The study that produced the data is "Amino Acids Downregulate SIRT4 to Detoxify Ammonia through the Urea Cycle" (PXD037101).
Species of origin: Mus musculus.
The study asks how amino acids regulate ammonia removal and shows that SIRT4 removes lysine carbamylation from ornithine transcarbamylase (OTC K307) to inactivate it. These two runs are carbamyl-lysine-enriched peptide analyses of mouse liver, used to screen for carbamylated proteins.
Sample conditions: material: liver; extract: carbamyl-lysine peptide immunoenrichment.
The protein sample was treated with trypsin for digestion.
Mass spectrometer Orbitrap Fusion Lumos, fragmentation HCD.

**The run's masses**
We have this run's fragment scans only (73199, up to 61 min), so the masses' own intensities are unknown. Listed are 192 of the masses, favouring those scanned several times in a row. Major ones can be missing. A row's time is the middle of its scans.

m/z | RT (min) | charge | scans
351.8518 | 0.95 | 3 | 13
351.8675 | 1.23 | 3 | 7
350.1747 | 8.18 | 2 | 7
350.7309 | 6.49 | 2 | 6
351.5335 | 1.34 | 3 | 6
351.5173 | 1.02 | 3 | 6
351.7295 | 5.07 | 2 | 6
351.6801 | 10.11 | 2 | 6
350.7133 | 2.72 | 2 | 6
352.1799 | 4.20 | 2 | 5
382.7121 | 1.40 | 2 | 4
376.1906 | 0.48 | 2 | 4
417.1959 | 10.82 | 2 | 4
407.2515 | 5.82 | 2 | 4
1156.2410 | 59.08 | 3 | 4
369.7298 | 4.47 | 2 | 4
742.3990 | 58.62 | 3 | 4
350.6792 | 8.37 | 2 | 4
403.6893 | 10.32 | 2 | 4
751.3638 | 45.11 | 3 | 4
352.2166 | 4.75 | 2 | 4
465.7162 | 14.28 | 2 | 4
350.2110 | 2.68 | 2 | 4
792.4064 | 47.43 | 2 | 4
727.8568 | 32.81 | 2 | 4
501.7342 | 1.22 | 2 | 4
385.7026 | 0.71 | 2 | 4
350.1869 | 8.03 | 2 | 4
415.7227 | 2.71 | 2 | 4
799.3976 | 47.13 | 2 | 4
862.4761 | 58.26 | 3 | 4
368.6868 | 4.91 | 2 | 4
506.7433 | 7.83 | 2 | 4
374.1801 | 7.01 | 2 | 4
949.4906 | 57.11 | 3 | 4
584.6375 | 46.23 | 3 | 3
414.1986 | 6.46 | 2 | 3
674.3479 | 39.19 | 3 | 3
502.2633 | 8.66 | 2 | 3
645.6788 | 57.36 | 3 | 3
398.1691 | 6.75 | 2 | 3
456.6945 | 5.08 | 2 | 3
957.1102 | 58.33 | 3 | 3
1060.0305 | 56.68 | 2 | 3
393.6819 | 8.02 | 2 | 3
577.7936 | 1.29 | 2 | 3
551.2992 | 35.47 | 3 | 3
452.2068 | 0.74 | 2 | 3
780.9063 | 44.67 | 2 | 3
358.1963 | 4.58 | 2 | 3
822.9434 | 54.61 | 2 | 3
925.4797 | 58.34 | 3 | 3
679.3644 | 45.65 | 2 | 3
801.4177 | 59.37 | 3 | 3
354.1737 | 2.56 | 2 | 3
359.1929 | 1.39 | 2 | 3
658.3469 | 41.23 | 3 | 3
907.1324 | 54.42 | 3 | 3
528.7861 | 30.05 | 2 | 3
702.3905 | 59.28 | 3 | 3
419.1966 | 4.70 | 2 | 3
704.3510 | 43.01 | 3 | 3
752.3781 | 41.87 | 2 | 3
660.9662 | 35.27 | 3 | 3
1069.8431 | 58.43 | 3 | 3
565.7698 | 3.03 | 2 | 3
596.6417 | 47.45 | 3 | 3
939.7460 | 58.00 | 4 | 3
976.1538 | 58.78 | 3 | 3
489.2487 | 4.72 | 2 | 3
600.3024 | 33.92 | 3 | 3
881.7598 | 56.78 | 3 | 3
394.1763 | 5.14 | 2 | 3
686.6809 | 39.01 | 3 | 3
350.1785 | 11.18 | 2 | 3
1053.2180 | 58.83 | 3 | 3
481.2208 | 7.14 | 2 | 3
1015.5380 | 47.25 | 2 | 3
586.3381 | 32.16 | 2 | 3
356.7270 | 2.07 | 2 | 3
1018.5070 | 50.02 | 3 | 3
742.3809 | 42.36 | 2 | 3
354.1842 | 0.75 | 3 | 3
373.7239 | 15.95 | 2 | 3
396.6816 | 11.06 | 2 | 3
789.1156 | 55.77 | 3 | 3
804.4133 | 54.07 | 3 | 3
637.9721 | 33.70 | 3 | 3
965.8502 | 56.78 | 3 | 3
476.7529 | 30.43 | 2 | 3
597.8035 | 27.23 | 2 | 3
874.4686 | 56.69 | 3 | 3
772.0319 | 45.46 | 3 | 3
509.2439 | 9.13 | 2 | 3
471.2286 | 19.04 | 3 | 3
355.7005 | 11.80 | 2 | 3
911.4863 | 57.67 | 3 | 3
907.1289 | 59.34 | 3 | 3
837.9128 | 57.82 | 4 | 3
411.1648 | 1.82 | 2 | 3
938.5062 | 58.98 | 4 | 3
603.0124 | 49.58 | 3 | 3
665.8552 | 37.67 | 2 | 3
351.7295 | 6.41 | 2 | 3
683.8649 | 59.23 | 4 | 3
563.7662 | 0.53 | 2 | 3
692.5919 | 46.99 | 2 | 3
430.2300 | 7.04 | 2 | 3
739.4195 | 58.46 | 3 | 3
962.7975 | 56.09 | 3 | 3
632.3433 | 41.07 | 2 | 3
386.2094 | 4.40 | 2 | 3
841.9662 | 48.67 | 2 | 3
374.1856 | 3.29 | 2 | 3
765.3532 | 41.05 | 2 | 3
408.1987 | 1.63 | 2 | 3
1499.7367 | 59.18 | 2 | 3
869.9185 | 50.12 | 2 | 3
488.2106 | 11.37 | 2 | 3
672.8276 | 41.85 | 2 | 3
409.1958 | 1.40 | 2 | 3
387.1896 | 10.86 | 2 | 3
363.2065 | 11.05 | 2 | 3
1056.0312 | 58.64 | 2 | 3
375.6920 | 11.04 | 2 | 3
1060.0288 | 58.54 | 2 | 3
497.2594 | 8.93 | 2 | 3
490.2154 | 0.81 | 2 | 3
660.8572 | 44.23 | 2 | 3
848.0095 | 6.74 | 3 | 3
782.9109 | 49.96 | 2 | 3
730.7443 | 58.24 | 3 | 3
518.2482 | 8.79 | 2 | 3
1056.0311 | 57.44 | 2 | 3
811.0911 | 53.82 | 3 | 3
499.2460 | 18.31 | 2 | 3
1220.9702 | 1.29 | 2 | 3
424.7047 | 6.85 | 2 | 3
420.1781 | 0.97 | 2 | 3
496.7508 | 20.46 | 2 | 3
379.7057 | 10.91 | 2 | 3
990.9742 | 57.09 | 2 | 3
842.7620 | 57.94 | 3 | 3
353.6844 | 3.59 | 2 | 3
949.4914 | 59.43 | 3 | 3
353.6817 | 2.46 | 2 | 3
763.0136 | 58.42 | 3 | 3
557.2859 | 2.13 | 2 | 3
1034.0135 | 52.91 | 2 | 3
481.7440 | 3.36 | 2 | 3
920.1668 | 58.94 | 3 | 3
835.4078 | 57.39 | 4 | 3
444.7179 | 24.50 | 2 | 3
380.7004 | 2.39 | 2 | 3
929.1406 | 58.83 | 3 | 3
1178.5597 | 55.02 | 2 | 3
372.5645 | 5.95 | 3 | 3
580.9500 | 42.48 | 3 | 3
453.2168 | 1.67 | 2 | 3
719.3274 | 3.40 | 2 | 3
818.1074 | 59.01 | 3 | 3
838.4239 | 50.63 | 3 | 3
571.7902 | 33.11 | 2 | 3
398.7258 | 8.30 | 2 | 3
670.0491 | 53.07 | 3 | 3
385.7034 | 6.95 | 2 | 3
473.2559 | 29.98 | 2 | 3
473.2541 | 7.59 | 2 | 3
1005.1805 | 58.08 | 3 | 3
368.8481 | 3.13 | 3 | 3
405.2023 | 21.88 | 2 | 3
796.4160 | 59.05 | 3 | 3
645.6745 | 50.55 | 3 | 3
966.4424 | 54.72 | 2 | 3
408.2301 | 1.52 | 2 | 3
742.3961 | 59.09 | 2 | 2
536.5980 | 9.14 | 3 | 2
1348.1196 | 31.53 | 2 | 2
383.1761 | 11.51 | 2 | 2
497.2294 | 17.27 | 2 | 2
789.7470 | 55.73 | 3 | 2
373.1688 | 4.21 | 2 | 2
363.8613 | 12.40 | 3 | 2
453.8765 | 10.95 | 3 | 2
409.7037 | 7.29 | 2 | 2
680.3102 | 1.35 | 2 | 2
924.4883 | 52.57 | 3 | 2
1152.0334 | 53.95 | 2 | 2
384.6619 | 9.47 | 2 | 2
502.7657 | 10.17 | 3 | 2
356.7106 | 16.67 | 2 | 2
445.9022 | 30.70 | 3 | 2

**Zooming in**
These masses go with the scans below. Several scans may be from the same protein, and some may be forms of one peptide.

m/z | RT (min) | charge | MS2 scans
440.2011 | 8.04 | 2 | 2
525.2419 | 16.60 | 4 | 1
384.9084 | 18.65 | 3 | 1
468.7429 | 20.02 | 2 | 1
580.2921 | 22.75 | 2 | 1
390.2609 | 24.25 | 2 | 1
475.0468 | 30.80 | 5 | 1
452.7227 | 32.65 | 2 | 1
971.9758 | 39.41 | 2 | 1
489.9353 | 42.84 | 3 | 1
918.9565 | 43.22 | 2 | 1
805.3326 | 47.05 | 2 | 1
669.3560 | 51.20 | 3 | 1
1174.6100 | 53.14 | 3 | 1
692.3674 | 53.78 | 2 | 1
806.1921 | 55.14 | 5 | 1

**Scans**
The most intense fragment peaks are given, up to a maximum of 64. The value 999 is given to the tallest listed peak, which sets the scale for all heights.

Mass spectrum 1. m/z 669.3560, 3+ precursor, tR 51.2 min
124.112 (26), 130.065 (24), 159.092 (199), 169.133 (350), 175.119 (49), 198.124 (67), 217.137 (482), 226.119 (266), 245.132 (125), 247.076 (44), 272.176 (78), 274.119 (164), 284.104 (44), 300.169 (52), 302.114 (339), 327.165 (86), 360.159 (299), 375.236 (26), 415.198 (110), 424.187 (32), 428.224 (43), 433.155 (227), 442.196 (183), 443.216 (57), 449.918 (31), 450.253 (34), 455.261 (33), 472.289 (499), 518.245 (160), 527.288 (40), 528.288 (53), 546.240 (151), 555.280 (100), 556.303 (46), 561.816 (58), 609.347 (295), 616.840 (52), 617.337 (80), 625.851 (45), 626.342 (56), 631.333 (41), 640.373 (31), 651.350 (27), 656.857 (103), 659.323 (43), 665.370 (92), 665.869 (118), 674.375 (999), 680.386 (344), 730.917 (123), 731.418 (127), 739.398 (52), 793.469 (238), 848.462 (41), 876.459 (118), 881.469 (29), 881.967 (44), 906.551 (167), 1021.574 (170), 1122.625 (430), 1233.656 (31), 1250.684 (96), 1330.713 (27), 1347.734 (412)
Peaks accounted for: 175.119 -> y(1)+, 375.236 -> y(3)+, 472.289 -> y(4)+, 609.347 -> y(5)+, 680.386 -> y(6)+, 793.469 -> y(7)+, 906.551 -> y(8)+, 1021.574 -> y(9)+, 1122.625 -> y(10)+, 561.816 -> y(10)++, 1250.684 -> y(11)+, 625.851 -> y(11)++, 1347.734 -> y(12)+, 674.375 -> y(12)++, 730.917 -> y(13)++, 881.469 -> y(15)++, 245.132 -> b(2)+, 360.159 -> b(3)+, 546.240 -> b(4)+, 659.323 -> b(5)+, 455.261 -> y(4)-NH3+, 1233.656 -> y(11)-NH3+, 616.840 -> y(11)-H2O++, 617.337 -> y(11)-NH3++, 1330.713 -> y(12)-NH3+, 665.370 -> y(12)-H2O++, 217.137 -> a(2)+, 518.245 -> a(4)+, 198.124 -> PQ-CO internal, 226.119 -> PQ internal, 247.076 -> MD internal, 272.176 -> WL-CO internal, 274.119 -> DW-CO internal, 300.169 -> WL internal, 302.114 -> DW internal, 327.165 -> PQT internal, 415.198 -> DWL internal, 433.155 -> MDW internal, 442.196 -> PQTD internal, 555.280 -> PQTDL internal, 159.092 -> W immonium, 665.869 -> y(12)-H2O++ M+1, 731.418 -> y(13)++ M+1, 881.967 -> y(15)++ M+1
Shortlist: {"IMDWLPQTDLLAHPSIR": 0.99}

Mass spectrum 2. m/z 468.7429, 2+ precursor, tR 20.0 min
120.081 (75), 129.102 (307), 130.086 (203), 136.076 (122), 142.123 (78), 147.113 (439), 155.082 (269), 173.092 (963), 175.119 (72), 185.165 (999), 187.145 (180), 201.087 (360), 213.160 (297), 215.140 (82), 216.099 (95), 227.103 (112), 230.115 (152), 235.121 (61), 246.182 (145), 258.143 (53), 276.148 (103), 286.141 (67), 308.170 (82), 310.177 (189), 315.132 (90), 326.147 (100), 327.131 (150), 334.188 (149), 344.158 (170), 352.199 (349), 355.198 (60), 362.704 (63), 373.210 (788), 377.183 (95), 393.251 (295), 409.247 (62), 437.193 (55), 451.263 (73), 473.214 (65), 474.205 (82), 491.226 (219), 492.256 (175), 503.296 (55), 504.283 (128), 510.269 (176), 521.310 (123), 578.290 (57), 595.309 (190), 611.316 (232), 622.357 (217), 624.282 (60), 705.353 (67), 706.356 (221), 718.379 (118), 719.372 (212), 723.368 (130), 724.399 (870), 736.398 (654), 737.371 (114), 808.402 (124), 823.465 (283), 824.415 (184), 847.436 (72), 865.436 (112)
Peaks accounted for: 147.113 -> y(1)+, 246.182 -> y(2)+, 393.251 -> y(3)+, 521.310 -> y(4)+, 622.357 -> y(5)+, 736.398 -> y(6)+, 865.436 -> y(7)+, 201.087 -> b(2)+, 315.132 -> b(3)+, 129.102 -> y(1)-H2O+, 130.086 -> y(1)-NH3+, 503.296 -> y(4)-H2O+, 504.283 -> y(4)-NH3+, 719.372 -> y(6)-NH3+, 847.436 -> y(7)-H2O+, 173.092 -> a(2)+, 326.147 -> NTQ-H2O internal, 344.158 -> NTQ internal, 377.183 -> TQF internal, 491.226 -> NTQF internal, 120.081 -> F immonium
Shortlist: {"AENTQFVK": 0.99}
Another precursor seems to contribute: LVLTHPEK (2+), giving 213.160 -> b(2)+, 373.210 -> y(3)+, 510.269 -> y(4)+, 611.316 -> y(5)+, 724.399 -> y(6)+, 823.465 -> y(7)+

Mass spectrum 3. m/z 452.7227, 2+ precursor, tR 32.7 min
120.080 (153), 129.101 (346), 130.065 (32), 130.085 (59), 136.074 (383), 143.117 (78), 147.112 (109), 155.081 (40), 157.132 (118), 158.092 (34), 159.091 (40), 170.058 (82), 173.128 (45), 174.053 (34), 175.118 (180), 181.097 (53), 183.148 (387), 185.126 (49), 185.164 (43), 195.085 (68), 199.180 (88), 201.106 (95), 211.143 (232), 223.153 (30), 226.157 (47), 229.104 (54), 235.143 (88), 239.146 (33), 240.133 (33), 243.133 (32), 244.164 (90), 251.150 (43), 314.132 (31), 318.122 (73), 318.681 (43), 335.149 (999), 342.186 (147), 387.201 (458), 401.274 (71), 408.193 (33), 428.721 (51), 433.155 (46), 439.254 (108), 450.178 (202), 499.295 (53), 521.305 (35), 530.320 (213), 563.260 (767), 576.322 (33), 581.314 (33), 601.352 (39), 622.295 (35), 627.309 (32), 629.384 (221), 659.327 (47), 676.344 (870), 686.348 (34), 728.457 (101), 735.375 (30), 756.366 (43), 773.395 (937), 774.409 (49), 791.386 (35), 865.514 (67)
Peaks accounted for: 175.118 -> y(1)+, 335.149 -> y(2)+, 450.178 -> y(3)+, 563.260 -> y(4)+, 676.344 -> y(5)+, 773.395 -> y(6)+, 387.201 -> y(6)++, 342.186 -> b(3)+, 158.092 -> y(1)-NH3+, 318.122 -> y(2)-NH3+, 433.155 -> y(3)-NH3+, 756.366 -> y(6)-NH3+, 201.106 -> a(2)+, 183.148 -> PL-CO internal, 211.143 -> PL internal, 439.254 -> PLLD internal
Shortlist: {"MPLLDC[Carbamidomethyl]R": 0.99}

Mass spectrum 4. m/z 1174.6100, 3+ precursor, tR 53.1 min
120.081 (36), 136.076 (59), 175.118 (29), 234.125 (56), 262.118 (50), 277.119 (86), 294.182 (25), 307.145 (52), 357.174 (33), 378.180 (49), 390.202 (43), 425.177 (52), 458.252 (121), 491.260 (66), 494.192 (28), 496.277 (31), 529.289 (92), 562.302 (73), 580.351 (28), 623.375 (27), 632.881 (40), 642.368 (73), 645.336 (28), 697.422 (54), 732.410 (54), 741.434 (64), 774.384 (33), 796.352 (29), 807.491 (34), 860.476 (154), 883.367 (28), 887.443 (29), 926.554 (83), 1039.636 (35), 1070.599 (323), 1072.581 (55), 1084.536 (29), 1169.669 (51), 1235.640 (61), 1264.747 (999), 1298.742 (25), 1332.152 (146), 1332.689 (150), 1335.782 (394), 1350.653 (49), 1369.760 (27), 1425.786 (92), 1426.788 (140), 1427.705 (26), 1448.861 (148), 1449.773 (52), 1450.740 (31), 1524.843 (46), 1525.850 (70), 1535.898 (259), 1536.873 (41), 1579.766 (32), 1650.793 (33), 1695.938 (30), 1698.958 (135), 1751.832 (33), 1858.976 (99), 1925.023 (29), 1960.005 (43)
Peaks accounted for: 175.118 -> y(1)+, 645.336 -> y(5)+, 774.384 -> y(6)+, 887.443 -> y(7)+, 1072.581 -> y(9)+, 1235.640 -> y(10)+, 1350.653 -> y(11)+, 697.422 -> b(7)+, 860.476 -> b(8)+, 120.081 -> F immonium, 136.076 -> Y immonium
Shortlist: {"KVDIAGIYPPVTTPFTATAEVDYGKLEENLNR": 0.90}

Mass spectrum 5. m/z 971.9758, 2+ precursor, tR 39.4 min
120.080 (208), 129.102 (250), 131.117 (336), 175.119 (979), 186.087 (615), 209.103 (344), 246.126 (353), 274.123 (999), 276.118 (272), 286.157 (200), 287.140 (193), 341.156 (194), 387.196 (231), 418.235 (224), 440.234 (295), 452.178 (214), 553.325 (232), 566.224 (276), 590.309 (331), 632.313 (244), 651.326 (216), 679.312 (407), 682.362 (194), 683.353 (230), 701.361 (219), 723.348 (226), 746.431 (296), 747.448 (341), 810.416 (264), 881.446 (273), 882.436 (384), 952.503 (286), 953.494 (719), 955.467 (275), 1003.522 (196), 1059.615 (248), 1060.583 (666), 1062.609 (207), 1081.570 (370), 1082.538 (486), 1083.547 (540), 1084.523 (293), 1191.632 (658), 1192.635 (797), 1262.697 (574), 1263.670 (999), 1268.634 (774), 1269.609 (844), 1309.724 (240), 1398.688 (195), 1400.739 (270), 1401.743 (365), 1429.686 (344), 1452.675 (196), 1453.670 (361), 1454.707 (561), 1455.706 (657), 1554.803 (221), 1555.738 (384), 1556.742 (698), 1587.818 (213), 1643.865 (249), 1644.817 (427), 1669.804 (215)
Peaks accounted for: 175.119 -> y(1)+, 440.234 -> y(3)+, 553.325 -> y(4)+, 682.362 -> y(5)+, 882.436 -> y(7)+, 953.494 -> y(8)+, 1082.538 -> y(9)+, 1453.670 -> y(12)+, 274.123 -> b(2)+, 246.126 -> a(2)+, 1083.547 -> y(9)+ M+1
Shortlist: {"LC[Carbamidomethyl]LTGQWEAAQ[Deamidated]ELQHR selected as M+2": 0.80}

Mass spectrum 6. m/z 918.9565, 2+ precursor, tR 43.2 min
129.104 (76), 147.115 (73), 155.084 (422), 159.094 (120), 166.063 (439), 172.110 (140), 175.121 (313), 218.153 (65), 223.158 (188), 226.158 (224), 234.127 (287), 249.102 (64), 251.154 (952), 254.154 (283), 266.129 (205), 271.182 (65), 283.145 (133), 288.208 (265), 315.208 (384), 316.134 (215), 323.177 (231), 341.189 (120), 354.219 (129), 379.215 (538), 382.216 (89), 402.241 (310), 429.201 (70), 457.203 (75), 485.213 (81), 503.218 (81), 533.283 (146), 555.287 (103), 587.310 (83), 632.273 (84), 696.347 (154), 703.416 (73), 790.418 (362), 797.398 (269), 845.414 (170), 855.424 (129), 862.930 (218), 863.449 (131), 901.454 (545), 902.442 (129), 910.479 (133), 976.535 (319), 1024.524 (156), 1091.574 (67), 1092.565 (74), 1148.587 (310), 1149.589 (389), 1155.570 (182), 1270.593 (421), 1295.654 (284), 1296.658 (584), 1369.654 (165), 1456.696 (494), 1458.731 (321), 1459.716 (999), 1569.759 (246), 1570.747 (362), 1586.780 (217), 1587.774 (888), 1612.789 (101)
Peaks accounted for: 175.121 -> y(1)+, 703.416 -> y(6)+, 863.449 -> y(7)+, 976.535 -> y(8)+, 1091.574 -> y(9)+, 1148.587 -> y(10)+, 1295.654 -> y(11)+, 1458.731 -> y(12)+, 1586.780 -> y(13)+, 251.154 -> b(2)+, 379.215 -> b(3)+, 1569.759 -> y(13)-NH3+, 223.158 -> a(2)+, 1149.589 -> y(10)+ M+1
Shortlist: {"IHQYFGDLC[Carbamidomethyl]SQLLSR": 0.99}
Another precursor seems to contribute: GAPGVSVDMNITYMSPAK (2+), giving 147.115 -> y(1)+, 218.153 -> y(2)+, 283.145 -> b(4)+, 315.208 -> y(3)+, 382.216 -> b(5)+, 402.241 -> y(4)+, 533.283 -> y(5)+, 696.347 -> y(6)+, 797.398 -> y(7)+, 910.479 -> y(8)+, 1024.524 -> y(9)+, 1155.570 -> y(10)+, 1270.593 -> y(11)+, 1456.696 -> y(13)+, 1612.789 -> y(15)+

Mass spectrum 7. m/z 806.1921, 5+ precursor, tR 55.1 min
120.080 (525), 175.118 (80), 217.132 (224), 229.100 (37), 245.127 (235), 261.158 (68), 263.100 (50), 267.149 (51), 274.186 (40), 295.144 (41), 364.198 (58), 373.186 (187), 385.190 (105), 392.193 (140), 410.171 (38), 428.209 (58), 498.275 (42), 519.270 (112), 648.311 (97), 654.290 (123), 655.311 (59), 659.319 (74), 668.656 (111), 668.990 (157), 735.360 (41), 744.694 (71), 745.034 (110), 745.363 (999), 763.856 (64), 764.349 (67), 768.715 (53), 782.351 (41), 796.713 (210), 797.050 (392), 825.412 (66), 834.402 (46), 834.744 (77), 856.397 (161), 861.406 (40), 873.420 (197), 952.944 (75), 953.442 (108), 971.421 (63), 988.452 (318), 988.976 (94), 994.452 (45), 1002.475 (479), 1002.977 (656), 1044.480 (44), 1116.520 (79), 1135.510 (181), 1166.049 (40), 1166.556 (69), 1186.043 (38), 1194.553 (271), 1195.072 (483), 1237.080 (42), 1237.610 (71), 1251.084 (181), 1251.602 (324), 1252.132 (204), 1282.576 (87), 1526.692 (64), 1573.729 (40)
Peaks accounted for: 175.118 -> y(1)+, 274.186 -> y(2)+, 519.270 -> y(4)+, 648.311 -> y(5)+, 745.363 -> y(6)+, 373.186 -> y(6)++, 873.420 -> y(7)+, 988.452 -> y(8)+, 1135.510 -> y(9)+, 1282.576 -> y(10)+, 1526.692 -> y(12)+, 763.856 -> y(12)++, 261.158 -> b(2)+, 1044.480 -> b(10)+, 1573.729 -> b(15)+, 952.944 -> b(18)++, 1002.475 -> b(19)++, 668.656 -> b(19)+++, 1116.520 -> b(21)++, 744.694 -> b(21)+++, 1166.049 -> b(22)++, 1194.553 -> b(23)++, 796.713 -> b(23)+++, 1251.084 -> b(24)++, 834.402 -> b(24)+++, 856.397 -> y(7)-NH3+, 428.209 -> y(7)-H2O++, 971.421 -> y(8)-NH3+, 825.412 -> b(8)-H2O+, 1186.043 -> b(23)-NH3++, 217.132 -> PF-CO internal, 229.100 -> PM internal, 245.127 -> PF internal, 263.100 -> FD internal, 267.149 -> FF-CO internal, 295.144 -> FF internal, 385.190 -> GVPM internal, 392.193 -> PFF internal, 410.171 -> FFD internal, 498.275 -> PMVGI internal, 654.290 -> PFFFD internal, 782.351 -> PFFFDQ internal, 120.080 -> F immonium, 668.990 -> b(19)+++ M+1, 745.034 -> b(21)+++ M+1, 797.050 -> b(23)+++ M+1, 953.442 -> b(18)++ M+1, 1002.977 -> b(19)++ M+1, 1166.556 -> b(22)++ M+1
Shortlist: {"LFVTHGGMNSVMEAVHHGVPMVGIPFFFDQPENMVR": 0.99}

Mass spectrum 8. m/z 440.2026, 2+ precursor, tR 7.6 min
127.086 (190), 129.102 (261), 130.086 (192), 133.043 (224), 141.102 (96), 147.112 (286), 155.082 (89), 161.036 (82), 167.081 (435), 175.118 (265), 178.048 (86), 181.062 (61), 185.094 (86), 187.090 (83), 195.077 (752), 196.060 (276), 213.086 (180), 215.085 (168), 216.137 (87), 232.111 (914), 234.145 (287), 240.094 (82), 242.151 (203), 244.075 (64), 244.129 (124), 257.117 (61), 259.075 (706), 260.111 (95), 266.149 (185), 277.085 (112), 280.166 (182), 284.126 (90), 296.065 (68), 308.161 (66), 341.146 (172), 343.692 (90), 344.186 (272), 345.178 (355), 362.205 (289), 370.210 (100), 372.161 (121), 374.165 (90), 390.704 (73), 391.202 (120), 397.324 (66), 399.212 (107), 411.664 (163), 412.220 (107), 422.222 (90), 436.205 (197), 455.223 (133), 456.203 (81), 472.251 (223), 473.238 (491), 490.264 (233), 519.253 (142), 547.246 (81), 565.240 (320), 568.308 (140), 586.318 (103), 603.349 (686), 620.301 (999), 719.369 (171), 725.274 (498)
Peaks accounted for: 175.118 -> y(1)+, 519.253 -> y(4)+, 620.301 -> y(5)+, 719.369 -> y(6)+, 374.165 -> y(3)-NH3+, 133.043 -> a(1)+, 232.111 -> a(2)+
Shortlist: {"C[Carbamidomethyl]VTQSER": 0.95}

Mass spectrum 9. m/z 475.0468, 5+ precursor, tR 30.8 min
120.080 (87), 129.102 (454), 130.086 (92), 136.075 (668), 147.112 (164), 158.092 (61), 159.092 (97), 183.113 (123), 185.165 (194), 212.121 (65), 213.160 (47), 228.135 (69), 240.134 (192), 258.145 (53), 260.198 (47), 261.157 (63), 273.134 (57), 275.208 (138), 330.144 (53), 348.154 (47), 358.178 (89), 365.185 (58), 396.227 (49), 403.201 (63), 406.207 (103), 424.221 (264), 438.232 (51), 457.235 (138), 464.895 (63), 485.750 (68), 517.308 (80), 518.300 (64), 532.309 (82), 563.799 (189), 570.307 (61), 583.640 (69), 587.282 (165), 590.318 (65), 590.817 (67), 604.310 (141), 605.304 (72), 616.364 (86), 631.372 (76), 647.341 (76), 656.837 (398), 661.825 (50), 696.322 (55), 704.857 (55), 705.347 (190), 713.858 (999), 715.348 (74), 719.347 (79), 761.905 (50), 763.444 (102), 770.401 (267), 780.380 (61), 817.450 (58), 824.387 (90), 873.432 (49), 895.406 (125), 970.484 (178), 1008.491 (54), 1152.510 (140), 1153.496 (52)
Peaks accounted for: 147.112 -> y(1)+, 275.208 -> y(2)+, 532.309 -> y(4)+, 647.341 -> y(5)+, 873.432 -> y(7)+, 970.484 -> y(8)+, 485.750 -> y(8)++, 563.799 -> y(9)++, 656.837 -> y(10)++, 438.232 -> y(10)+++, 713.858 -> y(11)++, 770.401 -> y(12)++, 258.145 -> b(2)+, 605.304 -> b(5)+, 129.102 -> y(1)-H2O+, 130.086 -> y(1)-NH3+, 704.857 -> y(11)-H2O++, 240.134 -> b(2)-H2O+, 424.221 -> b(4)-H2O+, 587.282 -> b(5)-H2O+, 715.348 -> b(6)-H2O+, 358.178 -> b(6)-H2O++, 185.165 -> VI-CO internal, 213.160 -> VI internal, 228.135 -> QV internal, 330.144 -> PSY-H2O internal, 348.154 -> PSY internal, 457.235 -> NWR internal, 136.075 -> Y immonium, 159.092 -> W immonium
Shortlist: {"EKPSYQVINWRPPEDQEKK": 0.99}

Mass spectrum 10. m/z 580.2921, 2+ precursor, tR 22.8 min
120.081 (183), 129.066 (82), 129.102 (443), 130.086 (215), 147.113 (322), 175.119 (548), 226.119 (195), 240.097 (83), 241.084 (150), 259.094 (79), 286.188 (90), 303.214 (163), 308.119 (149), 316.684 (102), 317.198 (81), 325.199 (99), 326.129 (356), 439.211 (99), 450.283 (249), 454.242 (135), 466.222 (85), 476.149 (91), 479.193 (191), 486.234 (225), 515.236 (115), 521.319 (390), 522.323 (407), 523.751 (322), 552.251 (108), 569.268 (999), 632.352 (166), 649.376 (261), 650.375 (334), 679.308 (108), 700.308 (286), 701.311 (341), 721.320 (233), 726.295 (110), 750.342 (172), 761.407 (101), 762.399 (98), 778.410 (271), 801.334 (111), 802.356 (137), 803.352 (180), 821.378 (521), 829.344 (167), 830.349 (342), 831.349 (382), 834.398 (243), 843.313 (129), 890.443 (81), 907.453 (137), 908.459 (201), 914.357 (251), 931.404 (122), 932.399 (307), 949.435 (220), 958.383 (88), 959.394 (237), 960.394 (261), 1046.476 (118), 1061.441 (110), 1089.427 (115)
Peaks accounted for: 147.113 -> y(1)+, 479.193 -> y(4)+, 679.308 -> y(6)+, 750.342 -> y(7)+, 821.378 -> y(8)+, 949.435 -> y(9)+, 1046.476 -> y(10)+, 523.751 -> y(10)++, 129.102 -> y(1)-H2O+, 130.086 -> y(1)-NH3+, 932.399 -> y(9)-NH3+, 466.222 -> y(9)-H2O++, 515.236 -> y(10)-NH3++
Shortlist: {"IPQAATVC[Carbamidomethyl]GDK": 0.99}
Another precursor seems to contribute: RPAEDMEEEQAFKR (3+), giving 175.119 -> y(1)+, 303.214 -> y(2)+, 325.199 -> b(3)+, 450.283 -> y(3)+, 454.242 -> b(4)+, 521.319 -> y(4)+, 569.268 -> b(5)+, 649.376 -> y(5)+, 700.308 -> b(6)+, 829.344 -> b(7)+

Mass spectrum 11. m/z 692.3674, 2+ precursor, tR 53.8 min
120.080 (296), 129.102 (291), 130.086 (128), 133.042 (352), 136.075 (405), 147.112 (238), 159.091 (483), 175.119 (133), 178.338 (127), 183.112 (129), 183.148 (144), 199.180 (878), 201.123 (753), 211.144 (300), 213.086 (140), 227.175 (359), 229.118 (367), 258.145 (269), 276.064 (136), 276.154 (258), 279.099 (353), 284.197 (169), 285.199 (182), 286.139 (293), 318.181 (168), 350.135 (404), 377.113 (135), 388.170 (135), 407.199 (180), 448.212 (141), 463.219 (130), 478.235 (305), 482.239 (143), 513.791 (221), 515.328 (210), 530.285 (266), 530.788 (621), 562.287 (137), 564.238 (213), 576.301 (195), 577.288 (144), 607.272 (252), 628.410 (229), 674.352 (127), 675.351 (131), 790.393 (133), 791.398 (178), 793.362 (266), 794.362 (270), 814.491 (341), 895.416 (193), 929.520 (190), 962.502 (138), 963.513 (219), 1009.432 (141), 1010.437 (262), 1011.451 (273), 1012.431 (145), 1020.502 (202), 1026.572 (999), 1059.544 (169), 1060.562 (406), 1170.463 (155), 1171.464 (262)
Peaks accounted for: 175.119 -> y(1)+, 515.328 -> y(4)+, 628.410 -> y(5)+, 814.491 -> y(6)+, 929.520 -> y(7)+, 1026.572 -> y(8)+, 513.791 -> y(8)++, 229.118 -> b(2)+, 201.123 -> a(2)+, 159.091 -> W immonium
Shortlist: {"DLEPDWLVQLR": 0.99}

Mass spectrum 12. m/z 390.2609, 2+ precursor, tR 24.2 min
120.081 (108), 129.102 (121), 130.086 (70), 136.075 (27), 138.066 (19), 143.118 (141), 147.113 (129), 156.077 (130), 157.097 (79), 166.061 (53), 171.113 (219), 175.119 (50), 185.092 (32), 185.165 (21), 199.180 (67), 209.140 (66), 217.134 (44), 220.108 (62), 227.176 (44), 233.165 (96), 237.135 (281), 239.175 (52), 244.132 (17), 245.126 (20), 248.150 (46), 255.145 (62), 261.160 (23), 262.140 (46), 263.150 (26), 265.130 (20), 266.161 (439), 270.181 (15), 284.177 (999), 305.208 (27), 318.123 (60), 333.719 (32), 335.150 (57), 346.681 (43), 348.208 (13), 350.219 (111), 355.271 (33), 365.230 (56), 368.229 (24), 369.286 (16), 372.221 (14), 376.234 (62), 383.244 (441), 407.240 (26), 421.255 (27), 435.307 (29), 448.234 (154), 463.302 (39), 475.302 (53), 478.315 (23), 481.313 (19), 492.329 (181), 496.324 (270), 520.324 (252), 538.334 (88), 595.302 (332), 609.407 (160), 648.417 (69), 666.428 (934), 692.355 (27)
Peaks accounted for: 147.113 -> y(1)+, 383.244 -> y(3)+, 496.324 -> y(4)+, 609.407 -> y(5)+, 305.208 -> y(5)++, 666.428 -> y(6)+, 333.719 -> y(6)++, 171.113 -> b(2)+, 129.102 -> y(1)-H2O+, 130.086 -> y(1)-NH3+, 266.161 -> y(2)-H2O+, 365.230 -> y(3)-H2O+, 478.315 -> y(4)-H2O+, 143.118 -> a(2)+, 199.180 -> LI-CO internal, 209.140 -> VH-CO internal, 227.176 -> LI internal, 237.135 -> VH internal, 350.219 -> IVH internal, 463.302 -> LIVH internal
Shortlist: {"IGLIVHK": 0.99}

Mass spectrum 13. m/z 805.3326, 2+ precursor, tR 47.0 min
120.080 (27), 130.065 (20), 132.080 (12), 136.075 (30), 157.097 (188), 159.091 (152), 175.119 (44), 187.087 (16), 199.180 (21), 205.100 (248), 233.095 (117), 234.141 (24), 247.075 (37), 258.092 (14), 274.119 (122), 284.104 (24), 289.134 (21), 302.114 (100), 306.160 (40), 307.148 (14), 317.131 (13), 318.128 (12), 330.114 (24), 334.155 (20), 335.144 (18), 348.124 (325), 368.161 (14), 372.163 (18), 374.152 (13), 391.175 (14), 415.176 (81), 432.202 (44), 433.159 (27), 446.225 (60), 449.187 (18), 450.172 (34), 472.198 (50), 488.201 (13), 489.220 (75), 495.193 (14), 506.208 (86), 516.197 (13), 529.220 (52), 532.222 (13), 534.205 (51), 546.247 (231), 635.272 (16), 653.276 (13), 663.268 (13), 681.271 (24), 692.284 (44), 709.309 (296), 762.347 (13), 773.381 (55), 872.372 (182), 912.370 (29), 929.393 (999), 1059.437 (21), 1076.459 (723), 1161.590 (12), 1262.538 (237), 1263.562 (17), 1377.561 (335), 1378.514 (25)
Peaks accounted for: 175.119 -> y(1)+, 432.202 -> y(3)+, 489.220 -> y(4)+, 546.247 -> y(5)+, 709.309 -> y(6)+, 872.372 -> y(7)+, 929.393 -> y(8)+, 1076.459 -> y(9)+, 1262.538 -> y(10)+, 1377.561 -> y(11)+, 233.095 -> b(2)+, 348.124 -> b(3)+, 534.205 -> b(4)+, 681.271 -> b(5)+, 415.176 -> y(3)-NH3+, 472.198 -> y(4)-NH3+, 529.220 -> y(5)-NH3+, 692.284 -> y(6)-NH3+, 912.370 -> y(8)-NH3+, 1059.437 -> y(9)-NH3+, 330.114 -> b(3)-H2O+, 516.197 -> b(4)-H2O+, 205.100 -> a(2)+, 506.208 -> a(4)+, 653.276 -> a(5)+, 247.075 -> MD internal, 258.092 -> PC[Carbamidomethyl] internal, 274.119 -> DW-CO internal, 302.114 -> DW internal, 306.160 -> WF-CO internal, 334.155 -> WF internal, 368.161 -> FGY internal, 391.175 -> WFG internal, 120.080 -> F immonium, 136.075 -> Y immonium, 159.091 -> W immonium
Shortlist: {"TMDWFGYYGGPC[Carbamidomethyl]R": 0.99}

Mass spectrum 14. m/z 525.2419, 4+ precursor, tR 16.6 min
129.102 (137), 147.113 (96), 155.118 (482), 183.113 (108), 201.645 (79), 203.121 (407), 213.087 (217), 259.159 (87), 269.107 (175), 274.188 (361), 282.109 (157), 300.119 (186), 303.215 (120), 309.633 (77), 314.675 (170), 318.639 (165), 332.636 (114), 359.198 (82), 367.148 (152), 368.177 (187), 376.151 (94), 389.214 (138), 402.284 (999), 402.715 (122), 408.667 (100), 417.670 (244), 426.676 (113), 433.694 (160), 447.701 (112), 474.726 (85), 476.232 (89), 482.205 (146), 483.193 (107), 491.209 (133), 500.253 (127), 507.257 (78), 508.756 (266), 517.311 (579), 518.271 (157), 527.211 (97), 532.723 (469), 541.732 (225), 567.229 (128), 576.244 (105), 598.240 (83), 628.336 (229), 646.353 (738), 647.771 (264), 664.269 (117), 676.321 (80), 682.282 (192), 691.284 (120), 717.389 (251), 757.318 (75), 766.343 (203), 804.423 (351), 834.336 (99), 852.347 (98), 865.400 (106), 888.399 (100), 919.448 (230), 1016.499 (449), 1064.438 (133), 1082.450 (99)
Peaks accounted for: 147.113 -> y(1)+, 303.215 -> y(2)+, 402.284 -> y(3)+, 201.645 -> y(3)++, 517.311 -> y(4)+, 259.159 -> y(4)++, 646.353 -> y(5)+, 717.389 -> y(6)+, 359.198 -> y(6)++, 804.423 -> y(7)+, 402.715 -> y(7)++, 919.448 -> y(8)+, 1016.499 -> y(9)+, 508.756 -> y(9)++, 368.177 -> b(3)+, 757.318 -> b(6)+, 491.209 -> b(8)++, 1082.450 -> b(9)+, 541.732 -> b(9)++, 647.771 -> b(11)++, 691.284 -> b(12)++, 129.102 -> y(1)-H2O+, 628.336 -> y(5)-H2O+, 314.675 -> y(5)-H2O++, 482.205 -> b(8)-H2O++, 1064.438 -> b(9)-H2O+, 532.723 -> b(9)-H2O++, 682.282 -> b(12)-H2O++, 203.121 -> a(2)+, 213.087 -> PD internal, 269.107 -> MH internal, 282.109 -> PDS-H2O internal, 300.119 -> PDS internal
Shortlist: {"VMHTQC[Carbamidomethyl]HSTPDSAEDVRK": 0.99}

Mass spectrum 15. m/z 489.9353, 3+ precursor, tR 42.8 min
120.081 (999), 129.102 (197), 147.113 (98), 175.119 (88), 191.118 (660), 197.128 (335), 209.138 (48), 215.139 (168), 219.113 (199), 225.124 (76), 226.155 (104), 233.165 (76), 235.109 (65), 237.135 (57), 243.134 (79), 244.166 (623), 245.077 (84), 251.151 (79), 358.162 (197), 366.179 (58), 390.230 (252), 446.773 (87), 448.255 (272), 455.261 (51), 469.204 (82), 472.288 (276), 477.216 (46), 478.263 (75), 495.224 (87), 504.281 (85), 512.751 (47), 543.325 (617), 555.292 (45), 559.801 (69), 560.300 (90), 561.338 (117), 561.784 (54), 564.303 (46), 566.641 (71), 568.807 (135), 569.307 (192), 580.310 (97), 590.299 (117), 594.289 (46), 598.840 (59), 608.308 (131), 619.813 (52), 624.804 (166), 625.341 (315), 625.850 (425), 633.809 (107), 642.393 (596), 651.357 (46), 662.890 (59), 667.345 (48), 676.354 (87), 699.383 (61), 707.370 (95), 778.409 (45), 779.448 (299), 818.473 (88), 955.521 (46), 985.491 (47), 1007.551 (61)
Peaks accounted for: 175.119 -> y(1)+, 472.288 -> y(4)+, 543.325 -> y(5)+, 642.393 -> y(6)+, 779.448 -> y(7)+, 390.230 -> y(7)++, 446.773 -> y(8)++, 504.281 -> y(9)++, 568.807 -> y(10)++, 219.113 -> b(2)+, 455.261 -> y(4)-NH3+, 559.801 -> y(10)-H2O++, 191.118 -> a(2)+, 209.138 -> HV-CO internal, 215.139 -> LE-CO internal, 225.124 -> LE-H2O internal, 237.135 -> HV internal, 243.134 -> LE internal, 245.077 -> ED internal, 251.151 -> LH internal, 358.162 -> LED internal, 366.179 -> DLH internal, 495.224 -> EDLH internal, 120.081 -> F immonium, 560.300 -> y(10)-H2O++ M+1
Shortlist: {"AFLEDLHVAPSLR": 0.99}

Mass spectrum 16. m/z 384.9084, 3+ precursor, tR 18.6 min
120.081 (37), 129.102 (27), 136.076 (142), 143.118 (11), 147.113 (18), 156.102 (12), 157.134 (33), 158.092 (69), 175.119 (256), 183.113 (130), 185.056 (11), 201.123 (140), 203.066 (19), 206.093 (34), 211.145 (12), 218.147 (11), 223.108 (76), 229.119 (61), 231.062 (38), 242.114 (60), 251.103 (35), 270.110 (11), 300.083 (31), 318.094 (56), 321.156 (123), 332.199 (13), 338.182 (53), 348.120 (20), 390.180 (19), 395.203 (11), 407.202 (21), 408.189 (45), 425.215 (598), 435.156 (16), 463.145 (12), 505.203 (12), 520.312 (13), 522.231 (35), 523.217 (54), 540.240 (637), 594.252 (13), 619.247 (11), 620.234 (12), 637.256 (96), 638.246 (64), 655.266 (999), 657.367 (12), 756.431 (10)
Peaks accounted for: 147.113 -> y(1)+, 520.312 -> y(4)+, 657.367 -> y(5)+, 756.431 -> y(6)+, 129.102 -> y(1)-H2O+, 143.118 -> a(2)+
Shortlist: {"IGLIVHK[Carbamidomethyl]TSK": 0.35}

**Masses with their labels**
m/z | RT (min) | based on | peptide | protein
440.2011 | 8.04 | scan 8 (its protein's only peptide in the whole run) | C[Carbamidomethyl]VTQSER | Ptprk (rests on one peptide)
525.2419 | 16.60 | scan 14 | VMHTQC[Carbamidomethyl]HSTPDSAEDVRK | Ahsg
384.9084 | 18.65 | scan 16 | IGLIVHK[Carbamidomethyl]TSK (only a guess) | Hoga1, if the peptide is right
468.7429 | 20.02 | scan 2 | AENTQFVK | Hmox2
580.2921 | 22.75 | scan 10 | IPQAATVC[Carbamidomethyl]GDK | Sec16b
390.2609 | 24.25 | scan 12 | IGLIVHK | Hoga1
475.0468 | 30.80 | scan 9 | EKPSYQVINWRPPEDQEKK | Ugt3a2
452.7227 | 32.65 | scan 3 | MPLLDC[Carbamidomethyl]R | Ido2
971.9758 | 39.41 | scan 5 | LC[Carbamidomethyl]LTGQWEAAQ[Deamidated]ELQHR selected as M+2 (uncertain) | Hoga1, if the peptide is right
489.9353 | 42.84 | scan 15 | AFLEDLHVAPSLR | Ido2
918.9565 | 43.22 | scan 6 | IHQYFGDLC[Carbamidomethyl]SQLLSR | Ugt3a2
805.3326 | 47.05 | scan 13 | TMDWFGYYGGPC[Carbamidomethyl]R | Hoga1
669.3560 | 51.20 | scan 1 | IMDWLPQTDLLAHPSIR | Ugt3a2
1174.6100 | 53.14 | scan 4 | KVDIAGIYPPVTTPFTATAEVDYGKLEENLNR | Hoga1
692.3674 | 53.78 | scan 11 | DLEPDWLVQLR | Sec16b
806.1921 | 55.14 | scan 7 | LFVTHGGMNSVMEAVHHGVPMVGIPFFFDQPENMVR | Ugt3a2

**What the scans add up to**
- Scans 1, 6, 7 and 9: 4 peptides of UDP-glucuronosyltransferase 3A2 (Ugt3a2, Q8JZZ0). These scans cover residues 69-87, 112-126 and 348-400 of its 523 residues.
- Scans 3 and 15: 2 peptides of Indoleamine 2,3-dioxygenase 2 (Ido2, Q8R0V5). These scans cover residues 66-72 and 306-318 of its 405 residues.
- Scans 4, 12 and 13: 3 peptides of 4-hydroxy-2-oxoglutarate aldolase, mitochondrial (Hoga1, Q9DCU9). These scans cover residues 26-57, 199-205 and 285-297 of its 321 residues. Scans 5 and 16 may belong here too.
- Scans 10 and 11: 2 peptides of Protein transport protein Sec16B (Sec16b, Q91XT4). These scans cover residues 502-512 and 687-697 of its 1051 residues.